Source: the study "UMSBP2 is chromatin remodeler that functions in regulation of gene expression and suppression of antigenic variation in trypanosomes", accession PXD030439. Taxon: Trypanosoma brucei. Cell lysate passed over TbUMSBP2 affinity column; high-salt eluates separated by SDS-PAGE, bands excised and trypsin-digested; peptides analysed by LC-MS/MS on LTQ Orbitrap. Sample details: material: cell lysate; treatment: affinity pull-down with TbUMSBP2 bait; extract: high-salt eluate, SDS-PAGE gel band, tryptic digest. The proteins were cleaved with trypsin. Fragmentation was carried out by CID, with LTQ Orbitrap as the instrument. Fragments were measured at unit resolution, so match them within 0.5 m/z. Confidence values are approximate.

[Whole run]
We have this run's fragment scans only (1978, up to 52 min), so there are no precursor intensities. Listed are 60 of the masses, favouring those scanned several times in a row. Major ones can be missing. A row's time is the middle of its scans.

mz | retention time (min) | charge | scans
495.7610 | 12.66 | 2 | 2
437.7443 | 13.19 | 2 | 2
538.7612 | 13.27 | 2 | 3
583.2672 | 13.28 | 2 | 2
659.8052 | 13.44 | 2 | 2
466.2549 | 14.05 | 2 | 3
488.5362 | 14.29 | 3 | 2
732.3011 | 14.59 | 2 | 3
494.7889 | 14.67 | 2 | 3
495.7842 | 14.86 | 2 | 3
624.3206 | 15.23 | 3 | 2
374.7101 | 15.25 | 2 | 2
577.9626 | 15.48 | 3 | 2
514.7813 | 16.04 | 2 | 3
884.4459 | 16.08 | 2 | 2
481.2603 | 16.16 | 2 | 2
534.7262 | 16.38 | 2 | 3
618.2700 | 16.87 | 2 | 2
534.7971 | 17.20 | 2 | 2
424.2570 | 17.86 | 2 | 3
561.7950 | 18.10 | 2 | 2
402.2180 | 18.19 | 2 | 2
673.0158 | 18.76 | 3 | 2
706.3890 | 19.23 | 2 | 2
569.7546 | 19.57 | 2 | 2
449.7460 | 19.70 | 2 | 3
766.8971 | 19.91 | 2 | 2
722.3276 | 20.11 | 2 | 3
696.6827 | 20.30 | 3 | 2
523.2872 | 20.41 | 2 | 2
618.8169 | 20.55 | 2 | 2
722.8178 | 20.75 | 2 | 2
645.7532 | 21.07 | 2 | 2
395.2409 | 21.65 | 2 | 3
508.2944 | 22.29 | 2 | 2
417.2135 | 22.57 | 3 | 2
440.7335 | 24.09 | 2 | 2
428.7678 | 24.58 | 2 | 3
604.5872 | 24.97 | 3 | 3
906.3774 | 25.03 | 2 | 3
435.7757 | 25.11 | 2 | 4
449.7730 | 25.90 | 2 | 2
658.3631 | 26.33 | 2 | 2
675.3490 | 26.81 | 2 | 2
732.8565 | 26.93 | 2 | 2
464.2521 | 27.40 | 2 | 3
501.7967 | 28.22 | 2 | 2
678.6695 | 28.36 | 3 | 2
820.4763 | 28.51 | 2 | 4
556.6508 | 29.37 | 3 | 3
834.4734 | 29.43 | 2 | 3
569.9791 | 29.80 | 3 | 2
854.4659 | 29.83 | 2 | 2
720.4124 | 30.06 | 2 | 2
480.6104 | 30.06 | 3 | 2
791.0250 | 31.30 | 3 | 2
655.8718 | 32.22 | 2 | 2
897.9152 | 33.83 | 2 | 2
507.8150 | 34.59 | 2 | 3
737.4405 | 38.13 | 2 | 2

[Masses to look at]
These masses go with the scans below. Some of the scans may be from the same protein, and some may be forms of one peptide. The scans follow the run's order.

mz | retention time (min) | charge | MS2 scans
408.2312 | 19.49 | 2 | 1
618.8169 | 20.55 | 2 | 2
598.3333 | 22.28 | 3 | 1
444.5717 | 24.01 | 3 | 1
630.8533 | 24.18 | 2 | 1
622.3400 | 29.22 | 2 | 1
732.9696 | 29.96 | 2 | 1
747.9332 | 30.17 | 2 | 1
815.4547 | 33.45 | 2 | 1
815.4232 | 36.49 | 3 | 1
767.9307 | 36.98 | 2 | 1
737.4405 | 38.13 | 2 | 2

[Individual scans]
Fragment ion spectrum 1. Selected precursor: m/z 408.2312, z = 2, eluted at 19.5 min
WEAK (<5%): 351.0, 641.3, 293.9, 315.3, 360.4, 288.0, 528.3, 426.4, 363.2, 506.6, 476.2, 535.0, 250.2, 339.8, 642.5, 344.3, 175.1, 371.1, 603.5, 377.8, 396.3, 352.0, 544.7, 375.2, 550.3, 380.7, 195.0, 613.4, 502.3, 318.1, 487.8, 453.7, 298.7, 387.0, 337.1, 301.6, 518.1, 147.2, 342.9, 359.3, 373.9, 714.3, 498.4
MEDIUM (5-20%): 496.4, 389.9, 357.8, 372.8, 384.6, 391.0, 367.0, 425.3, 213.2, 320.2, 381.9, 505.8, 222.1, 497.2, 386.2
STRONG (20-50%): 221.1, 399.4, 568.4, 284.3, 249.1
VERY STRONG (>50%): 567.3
Top hit: TFAAHIR (99%)
Protein: Carnitine O-acetyltransferase, mitochondrial (Tb03.28C22.510, Q57WC6)
Fragment annotation:
* 175.1 = y1
* 221.1 = a2
* 249.1 = b2
* 284.3 = y5^2
* 320.2 = b3
* 357.8 = y6^2
* 399.4 = precursor-H2O^2
* 425.3 = y3
* 496.4 = y4
* 497.2 = y4 iso1
* 528.3 = b5
* 567.3 = y5
* 568.4 = y5 iso1
* 641.3 = b6

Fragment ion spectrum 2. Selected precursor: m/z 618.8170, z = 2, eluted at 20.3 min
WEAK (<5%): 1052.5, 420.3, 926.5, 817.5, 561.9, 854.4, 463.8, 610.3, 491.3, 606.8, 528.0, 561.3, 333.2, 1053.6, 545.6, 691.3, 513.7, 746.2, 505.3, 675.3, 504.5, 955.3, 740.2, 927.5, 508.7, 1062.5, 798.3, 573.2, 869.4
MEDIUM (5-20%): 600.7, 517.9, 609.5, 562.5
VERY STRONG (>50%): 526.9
Top hit: LAPTYEAASTGR (99%)
Protein: Carnitine O-acetyltransferase, mitochondrial (Tb03.28C22.510, Q57WC6)
Fragment annotation:
* 420.3 = y4
* 517.9 = y10-H2O^2
* 526.9 = y10^2
* 817.5 = b8
* 854.4 = y8
* 1052.5 = y10
* 1053.6 = y10 iso1

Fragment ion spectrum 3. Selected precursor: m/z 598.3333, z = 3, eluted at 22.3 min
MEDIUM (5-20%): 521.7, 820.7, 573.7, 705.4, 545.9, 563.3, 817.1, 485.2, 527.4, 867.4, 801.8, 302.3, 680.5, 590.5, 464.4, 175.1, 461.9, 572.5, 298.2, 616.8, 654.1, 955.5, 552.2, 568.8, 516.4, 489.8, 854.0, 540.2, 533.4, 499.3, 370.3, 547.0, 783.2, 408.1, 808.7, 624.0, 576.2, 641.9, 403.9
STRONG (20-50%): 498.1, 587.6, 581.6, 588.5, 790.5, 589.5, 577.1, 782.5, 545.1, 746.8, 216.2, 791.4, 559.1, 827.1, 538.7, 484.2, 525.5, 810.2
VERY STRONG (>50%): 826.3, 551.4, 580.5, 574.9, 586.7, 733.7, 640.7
Top hit: AAANGEGIDRHLTALKR (90%)
Protein: Carnitine O-acetyltransferase, mitochondrial (Tb03.28C22.510, Q57WC6)
Fragment annotation:
* 175.1 = y1
* 498.1 = y8^2
* 551.4 = y15^3
* 574.9 = y16^3
* 640.7 = y11^2
* 654.1 = b13^2
* 733.7 = y13^2
* 790.5 = y14^2
* 810.2 = b16^2
* 826.3 = y15^2
* 955.5 = b10

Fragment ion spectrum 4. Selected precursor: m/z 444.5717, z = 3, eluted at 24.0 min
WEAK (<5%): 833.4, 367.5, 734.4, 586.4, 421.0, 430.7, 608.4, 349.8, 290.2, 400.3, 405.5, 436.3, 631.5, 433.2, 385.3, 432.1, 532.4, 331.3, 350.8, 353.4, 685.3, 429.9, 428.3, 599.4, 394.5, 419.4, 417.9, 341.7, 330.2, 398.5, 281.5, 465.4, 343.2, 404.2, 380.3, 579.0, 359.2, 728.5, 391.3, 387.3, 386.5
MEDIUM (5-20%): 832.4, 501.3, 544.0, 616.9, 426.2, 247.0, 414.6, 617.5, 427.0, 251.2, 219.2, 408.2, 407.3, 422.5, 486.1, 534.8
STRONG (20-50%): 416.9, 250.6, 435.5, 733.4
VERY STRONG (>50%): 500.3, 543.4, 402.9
Top hit: VFDDKQVPLDR (98%)
Protein: Carnitine O-acetyltransferase, mitochondrial (Tb03.28C22.510, Q57WC6)
Fragment annotation:
* 219.2 = a2
* 247.0 = b2
* 250.6 = y4^2
* 290.2 = y2
* 385.3 = y3-H2O
* 402.9 = y3
* 416.9 = b7^2
* 428.3 = y7^2
* 465.4 = b8^2
* 500.3 = y4
* 501.3 = y4 iso1
* 543.4 = y9^2
* 599.4 = y5
* 616.9 = y10^2
* 733.4 = b6
* 734.4 = b6 iso1
* 832.4 = b7
* 833.4 = b7 iso1

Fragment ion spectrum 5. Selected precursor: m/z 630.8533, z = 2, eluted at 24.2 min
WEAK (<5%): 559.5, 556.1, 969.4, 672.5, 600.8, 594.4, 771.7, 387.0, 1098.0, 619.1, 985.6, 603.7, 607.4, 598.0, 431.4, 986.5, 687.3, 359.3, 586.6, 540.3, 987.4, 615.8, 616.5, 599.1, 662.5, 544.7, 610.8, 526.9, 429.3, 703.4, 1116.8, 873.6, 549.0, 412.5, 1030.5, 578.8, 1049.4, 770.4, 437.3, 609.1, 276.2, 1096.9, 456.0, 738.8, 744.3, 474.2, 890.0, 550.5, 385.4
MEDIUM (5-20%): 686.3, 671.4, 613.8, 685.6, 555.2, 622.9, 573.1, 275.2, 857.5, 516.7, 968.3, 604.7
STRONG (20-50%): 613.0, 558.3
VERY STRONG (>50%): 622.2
Top hit: QFGASVIPGEKK (98%)
Protein: Carnitine O-acetyltransferase, mitochondrial (Tb03.28C22.510, Q57WC6)
Fragment annotation:
* 275.2 = y2
* 558.3 = y5
* 559.5 = y5 iso1
* 622.2 = precursor-H2O^2
* 671.4 = y6
* 672.5 = y6 iso1
* 686.3 = b7-NH3
* 687.3 = b7-NH3 iso1
* 985.6 = y10
* 986.5 = b10

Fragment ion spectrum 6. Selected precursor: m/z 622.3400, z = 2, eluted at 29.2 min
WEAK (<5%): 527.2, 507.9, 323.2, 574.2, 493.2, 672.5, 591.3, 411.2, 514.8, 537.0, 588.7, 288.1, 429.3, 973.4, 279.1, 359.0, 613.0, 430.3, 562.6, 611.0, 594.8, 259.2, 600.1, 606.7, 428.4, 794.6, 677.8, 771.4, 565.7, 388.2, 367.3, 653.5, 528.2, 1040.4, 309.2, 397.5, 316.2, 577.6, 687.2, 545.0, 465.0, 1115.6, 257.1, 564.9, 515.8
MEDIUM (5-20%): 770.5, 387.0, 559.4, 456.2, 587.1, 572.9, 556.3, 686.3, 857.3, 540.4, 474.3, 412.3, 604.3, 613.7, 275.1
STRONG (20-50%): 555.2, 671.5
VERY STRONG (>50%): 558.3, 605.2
Relative to scan 5, the neutral mass is about 17.03 Da lighter. Shared peaks include that scan's y2, y5 and y6.
Top hit: [Gln->pyro-Glu]-QFGASVIPGEKK (98%)
Protein: Carnitine O-acetyltransferase, mitochondrial (Tb03.28C22.510, Q57WC6)
Fragment annotation:
* 257.1 = y2-H2O
* 275.1 = y2
* 288.1 = a3
* 316.2 = b3
* 359.0 = a4
* 387.0 = b4
* 388.2 = b4 iso1
* 456.2 = b5-H2O
* 555.2 = b6-H2O
* 556.3 = b6-H2O iso1
* 558.3 = y5
* 559.4 = y5 iso1
* 572.9 = b6
* 671.5 = y6
* 672.5 = y6 iso1
* 686.3 = b7
* 687.2 = b7 iso1
* 770.5 = y7
* 771.4 = y7 iso1
* 857.3 = y8

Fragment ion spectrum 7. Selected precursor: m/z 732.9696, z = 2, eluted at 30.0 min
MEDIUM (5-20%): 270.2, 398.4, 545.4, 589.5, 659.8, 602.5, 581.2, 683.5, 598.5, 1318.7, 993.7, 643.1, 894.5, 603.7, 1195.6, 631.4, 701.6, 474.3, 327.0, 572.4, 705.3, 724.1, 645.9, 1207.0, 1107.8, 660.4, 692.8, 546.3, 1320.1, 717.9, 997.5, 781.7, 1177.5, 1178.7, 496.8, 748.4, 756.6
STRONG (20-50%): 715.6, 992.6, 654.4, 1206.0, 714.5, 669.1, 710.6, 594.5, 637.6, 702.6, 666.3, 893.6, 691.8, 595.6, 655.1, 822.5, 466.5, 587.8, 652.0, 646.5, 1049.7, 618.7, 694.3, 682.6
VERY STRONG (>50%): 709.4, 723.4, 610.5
Top hit: RIPVKDLAVNVLK (99%)
Protein: Carnitine O-acetyltransferase, mitochondrial (Tb03.28C22.510, Q57WC6)
Fragment annotation:
* 270.2 = b2
* 466.5 = b4
* 572.4 = y5
* 594.5 = b5
* 598.5 = y11^2
* 709.4 = b6
* 724.1 = precursor-H2O^2
* 756.6 = y7
* 822.5 = b7
* 893.6 = b8
* 894.5 = b8 iso1
* 992.6 = b9
* 993.7 = b9 iso1
* 1195.6 = y11
* 1206.0 = b11
* 1207.0 = b11 iso1
* 1318.7 = b12

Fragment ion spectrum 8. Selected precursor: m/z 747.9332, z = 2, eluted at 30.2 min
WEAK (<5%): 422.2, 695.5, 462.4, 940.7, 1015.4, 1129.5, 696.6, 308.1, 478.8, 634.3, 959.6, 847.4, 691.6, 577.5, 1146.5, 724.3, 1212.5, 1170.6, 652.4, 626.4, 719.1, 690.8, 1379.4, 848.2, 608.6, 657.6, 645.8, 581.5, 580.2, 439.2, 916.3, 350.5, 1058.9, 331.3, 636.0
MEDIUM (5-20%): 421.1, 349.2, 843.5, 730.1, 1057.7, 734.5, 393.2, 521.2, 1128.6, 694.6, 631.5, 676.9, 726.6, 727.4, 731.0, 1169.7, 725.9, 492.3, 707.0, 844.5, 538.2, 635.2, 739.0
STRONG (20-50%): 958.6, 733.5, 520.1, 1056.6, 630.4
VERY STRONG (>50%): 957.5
Top hit: EPVLVNVNPAITTK (99%)
Protein: Carnitine O-acetyltransferase, mitochondrial (Tb03.28C22.510, Q57WC6)
Fragment annotation:
* 308.1 = b3-H2O
* 331.3 = y3-H2O
* 349.2 = y3
* 439.2 = b4
* 462.4 = y4
* 538.2 = b5
* 630.4 = y6
* 631.5 = y6 iso1
* 634.3 = b6-H2O
* 652.4 = b6
* 727.4 = y7-NH3
* 733.5 = b7-H2O
* 734.5 = b7-H2O iso1
* 739.0 = precursor-H2O^2
* 843.5 = y8
* 844.5 = y8 iso1
* 957.5 = y9
* 958.6 = y9 iso1
* 1056.6 = y10
* 1057.7 = y10 iso1
* 1128.6 = b11-H2O
* 1169.7 = y11
* 1170.6 = y11 iso1

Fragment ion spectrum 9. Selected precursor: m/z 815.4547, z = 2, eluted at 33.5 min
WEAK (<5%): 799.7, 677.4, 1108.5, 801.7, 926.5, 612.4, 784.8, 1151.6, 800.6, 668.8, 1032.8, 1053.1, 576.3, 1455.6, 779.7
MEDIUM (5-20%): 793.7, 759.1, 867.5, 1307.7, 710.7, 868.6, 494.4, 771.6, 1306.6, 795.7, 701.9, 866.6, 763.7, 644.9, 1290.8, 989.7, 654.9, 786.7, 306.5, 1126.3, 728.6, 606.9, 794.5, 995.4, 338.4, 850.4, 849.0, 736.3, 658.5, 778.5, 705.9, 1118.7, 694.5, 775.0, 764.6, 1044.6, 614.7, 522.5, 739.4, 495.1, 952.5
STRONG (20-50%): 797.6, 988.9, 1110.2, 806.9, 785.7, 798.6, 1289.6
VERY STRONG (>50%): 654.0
Top hit: LPIPTLEATAERYR (99%)
Protein: Carnitine O-acetyltransferase, mitochondrial (Tb03.28C22.510, Q57WC6)
Fragment annotation:
* 306.5 = b3-H2O
* 338.4 = y2
* 494.4 = y3
* 522.5 = b5
* 654.0 = y11^2
* 677.4 = y5-NH3
* 694.5 = y5
* 710.7 = y12^2
* 759.1 = y13^2
* 778.5 = y6-NH3
* 795.7 = y6
* 806.9 = precursor-H2O^2
* 866.6 = y7
* 1118.7 = b11-H2O
* 1306.6 = y11

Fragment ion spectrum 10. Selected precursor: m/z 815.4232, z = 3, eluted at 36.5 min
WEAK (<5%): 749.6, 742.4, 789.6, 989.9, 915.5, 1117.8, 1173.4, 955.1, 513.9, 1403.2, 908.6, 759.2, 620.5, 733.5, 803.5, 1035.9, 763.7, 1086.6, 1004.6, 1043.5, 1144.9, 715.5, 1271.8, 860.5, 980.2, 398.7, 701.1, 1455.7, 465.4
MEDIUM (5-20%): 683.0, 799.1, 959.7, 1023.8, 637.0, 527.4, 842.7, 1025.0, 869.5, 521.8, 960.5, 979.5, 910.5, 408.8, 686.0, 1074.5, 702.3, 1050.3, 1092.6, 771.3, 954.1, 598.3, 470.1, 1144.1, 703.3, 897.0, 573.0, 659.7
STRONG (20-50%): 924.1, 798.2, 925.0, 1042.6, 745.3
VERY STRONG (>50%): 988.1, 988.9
Top hit: [Gln->pyro-Glu]-QTWAGAYAELVKTPENAENLKK (99%)
Protein: Carnitine O-acetyltransferase, mitochondrial (Tb03.28C22.510, Q57WC6)
Fragment annotation:
* 408.8 = y7^2
* 470.1 = b4
* 521.8 = y9^2
* 527.4 = b5
* 598.3 = b6
* 683.0 = y19^3
* 686.0 = y12^2
* 742.4 = y13^2
* 842.7 = y15^2
* 924.1 = y16^2
* 959.7 = y17^2
* 979.5 = y18-NH3^2 or y18-H2O^2
* 988.1 = y18^2
* 1023.8 = y19^2
* 1042.6 = y9
* 1043.5 = y9 iso1
* 1074.5 = b10
* 1173.4 = b11
* 1271.8 = y11

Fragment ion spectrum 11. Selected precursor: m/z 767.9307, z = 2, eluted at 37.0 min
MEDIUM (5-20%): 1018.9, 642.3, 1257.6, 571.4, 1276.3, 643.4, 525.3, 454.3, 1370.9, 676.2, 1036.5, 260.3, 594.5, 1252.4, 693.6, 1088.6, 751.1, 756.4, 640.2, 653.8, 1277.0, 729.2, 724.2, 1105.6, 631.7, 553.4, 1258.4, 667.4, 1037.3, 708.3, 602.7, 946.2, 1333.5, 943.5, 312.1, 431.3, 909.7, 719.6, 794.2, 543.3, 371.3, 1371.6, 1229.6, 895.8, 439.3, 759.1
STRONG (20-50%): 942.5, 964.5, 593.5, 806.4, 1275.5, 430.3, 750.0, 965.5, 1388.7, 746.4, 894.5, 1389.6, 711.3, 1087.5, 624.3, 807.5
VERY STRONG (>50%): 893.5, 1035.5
Top hit: LAVSEAASNVYGLLK (99%)
Protein: Carnitine O-acetyltransferase, mitochondrial (Tb03.28C22.510, Q57WC6)
Fragment annotation:
* 260.3 = y2
* 371.3 = b4
* 430.3 = y4
* 431.3 = y4 iso1
* 543.3 = a6
* 571.4 = b6
* 593.5 = y5
* 594.5 = y5 iso1
* 624.3 = b7-H2O
* 642.3 = b7
* 711.3 = b8-H2O or y14^2
* 729.2 = b8
* 759.1 = precursor-H2O^2
* 806.4 = y7
* 807.5 = y7 iso1
* 893.5 = y8
* 894.5 = y8 iso1
* 942.5 = b10
* 943.5 = b10 iso1
* 964.5 = y9
* 965.5 = y9 iso1
* 1035.5 = y10
* 1036.5 = y10 iso1
* 1087.5 = b11-H2O
* 1088.6 = b11-H2O iso1
* 1105.6 = b11
* 1257.6 = b13-H2O
* 1258.4 = b13-H2O iso1
* 1275.5 = b13
* 1276.3 = b13 iso1
* 1371.6 = b14-NH3
* 1388.7 = b14
* 1389.6 = b14 iso1

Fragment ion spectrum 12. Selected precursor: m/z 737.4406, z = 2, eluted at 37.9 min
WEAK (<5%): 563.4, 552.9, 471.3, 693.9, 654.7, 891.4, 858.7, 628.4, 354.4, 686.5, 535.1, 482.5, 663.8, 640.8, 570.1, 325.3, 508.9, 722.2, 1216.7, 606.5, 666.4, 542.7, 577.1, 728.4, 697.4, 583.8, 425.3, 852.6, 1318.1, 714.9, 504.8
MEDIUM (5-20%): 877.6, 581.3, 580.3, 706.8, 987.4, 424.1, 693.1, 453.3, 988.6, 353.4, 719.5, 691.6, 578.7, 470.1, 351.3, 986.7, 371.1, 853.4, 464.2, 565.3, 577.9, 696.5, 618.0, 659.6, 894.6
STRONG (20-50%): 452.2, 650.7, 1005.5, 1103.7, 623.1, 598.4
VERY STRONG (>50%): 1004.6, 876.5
Top hit: VGTLVQPLTLTFGK (99%)
Protein: Carnitine O-acetyltransferase, mitochondrial (Tb03.28C22.510, Q57WC6)
Fragment annotation:
* 351.3 = y3
* 452.2 = y4
* 453.3 = y4 iso1
* 565.3 = y5
* 580.3 = b6-H2O
* 581.3 = b6-NH3
* 598.4 = b6
* 650.7 = y12-H2O^2
* 659.6 = y12^2
* 666.4 = y6
* 876.5 = y8
* 877.6 = y8 iso1
* 891.4 = b9-H2O
* 986.7 = y9-H2O
* 987.4 = y9-NH3
* 988.6 = y9-NH3 iso1
* 1004.6 = y9
* 1005.5 = y9 iso1
* 1103.7 = y10
* 1216.7 = y11

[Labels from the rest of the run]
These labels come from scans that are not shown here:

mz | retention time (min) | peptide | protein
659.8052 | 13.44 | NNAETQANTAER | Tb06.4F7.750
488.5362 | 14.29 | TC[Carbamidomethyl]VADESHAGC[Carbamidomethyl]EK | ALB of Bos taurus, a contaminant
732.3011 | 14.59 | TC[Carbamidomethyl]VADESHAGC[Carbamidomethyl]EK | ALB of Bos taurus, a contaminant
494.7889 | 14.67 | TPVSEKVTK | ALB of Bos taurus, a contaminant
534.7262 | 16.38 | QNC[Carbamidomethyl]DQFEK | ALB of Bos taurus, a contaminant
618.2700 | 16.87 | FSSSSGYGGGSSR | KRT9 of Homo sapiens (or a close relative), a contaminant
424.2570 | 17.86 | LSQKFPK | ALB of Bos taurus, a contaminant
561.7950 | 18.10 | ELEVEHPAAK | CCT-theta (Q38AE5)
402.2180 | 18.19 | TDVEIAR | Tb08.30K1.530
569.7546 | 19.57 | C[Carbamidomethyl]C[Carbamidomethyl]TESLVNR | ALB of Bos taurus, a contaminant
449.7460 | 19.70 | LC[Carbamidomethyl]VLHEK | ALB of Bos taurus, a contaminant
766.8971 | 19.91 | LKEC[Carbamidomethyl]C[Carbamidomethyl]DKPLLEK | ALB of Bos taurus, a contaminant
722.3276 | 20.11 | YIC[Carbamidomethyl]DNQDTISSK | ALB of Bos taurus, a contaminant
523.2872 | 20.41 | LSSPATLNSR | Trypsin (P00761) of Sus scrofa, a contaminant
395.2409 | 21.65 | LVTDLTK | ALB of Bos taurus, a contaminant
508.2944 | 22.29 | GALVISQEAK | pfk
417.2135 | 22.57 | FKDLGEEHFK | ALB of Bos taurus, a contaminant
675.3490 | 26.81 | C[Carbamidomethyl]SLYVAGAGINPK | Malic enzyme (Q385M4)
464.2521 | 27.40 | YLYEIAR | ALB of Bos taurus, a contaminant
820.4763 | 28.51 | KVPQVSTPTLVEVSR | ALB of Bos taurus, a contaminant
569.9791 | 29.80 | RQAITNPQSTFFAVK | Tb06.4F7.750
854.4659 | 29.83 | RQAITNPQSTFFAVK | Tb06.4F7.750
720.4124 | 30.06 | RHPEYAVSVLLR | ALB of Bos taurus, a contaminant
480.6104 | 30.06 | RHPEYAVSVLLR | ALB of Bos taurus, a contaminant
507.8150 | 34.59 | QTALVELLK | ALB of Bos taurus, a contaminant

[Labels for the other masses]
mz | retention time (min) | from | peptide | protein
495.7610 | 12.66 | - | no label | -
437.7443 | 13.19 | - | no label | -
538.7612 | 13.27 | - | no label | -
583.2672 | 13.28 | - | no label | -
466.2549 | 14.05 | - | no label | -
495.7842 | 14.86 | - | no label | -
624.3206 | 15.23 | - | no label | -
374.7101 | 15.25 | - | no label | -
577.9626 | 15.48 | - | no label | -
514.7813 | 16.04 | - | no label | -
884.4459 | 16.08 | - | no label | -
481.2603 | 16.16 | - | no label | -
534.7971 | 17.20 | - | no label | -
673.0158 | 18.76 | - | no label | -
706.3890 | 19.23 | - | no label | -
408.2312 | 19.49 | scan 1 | TFAAHIR | Tb03.28C22.510
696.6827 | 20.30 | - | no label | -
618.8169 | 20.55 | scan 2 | LAPTYEAASTGR | Tb03.28C22.510
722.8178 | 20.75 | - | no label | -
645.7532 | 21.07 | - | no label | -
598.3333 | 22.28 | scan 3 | AAANGEGIDRHLTALKR | Tb03.28C22.510
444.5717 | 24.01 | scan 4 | VFDDKQVPLDR | Tb03.28C22.510
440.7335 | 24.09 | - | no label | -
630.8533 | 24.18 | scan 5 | QFGASVIPGEKK | Tb03.28C22.510
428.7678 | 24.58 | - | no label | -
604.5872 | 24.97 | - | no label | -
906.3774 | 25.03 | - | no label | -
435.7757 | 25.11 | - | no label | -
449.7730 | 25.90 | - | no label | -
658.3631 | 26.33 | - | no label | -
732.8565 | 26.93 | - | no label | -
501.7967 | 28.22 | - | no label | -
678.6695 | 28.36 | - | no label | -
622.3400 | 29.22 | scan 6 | [Gln->pyro-Glu]-QFGASVIPGEKK | Tb03.28C22.510
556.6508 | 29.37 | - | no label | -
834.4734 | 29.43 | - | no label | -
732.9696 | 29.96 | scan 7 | RIPVKDLAVNVLK | Tb03.28C22.510
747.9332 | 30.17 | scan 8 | EPVLVNVNPAITTK | Tb03.28C22.510
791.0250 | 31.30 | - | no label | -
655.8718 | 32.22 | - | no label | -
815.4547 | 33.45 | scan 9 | LPIPTLEATAERYR | Tb03.28C22.510
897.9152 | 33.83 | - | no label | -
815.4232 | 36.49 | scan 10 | [Gln->pyro-Glu]-QTWAGAYAELVKTPENAENLKK | Tb03.28C22.510
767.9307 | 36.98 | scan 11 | LAVSEAASNVYGLLK | Tb03.28C22.510
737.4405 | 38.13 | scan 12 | VGTLVQPLTLTFGK | Tb03.28C22.510

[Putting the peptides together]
- Scans 1, 2, 3, 4, 5, 6, 7, 8, 9, 10, 11 and 12: 11 peptides of Carnitine O-acetyltransferase, mitochondrial (Tb03.28C22.510, Q57WC6). These scans cover residues 3-15, 19-32, 97-110, 157-168, 195-205, 237-258, 355-375, 428-439, 504-520 and 601-615 of its 621 residues.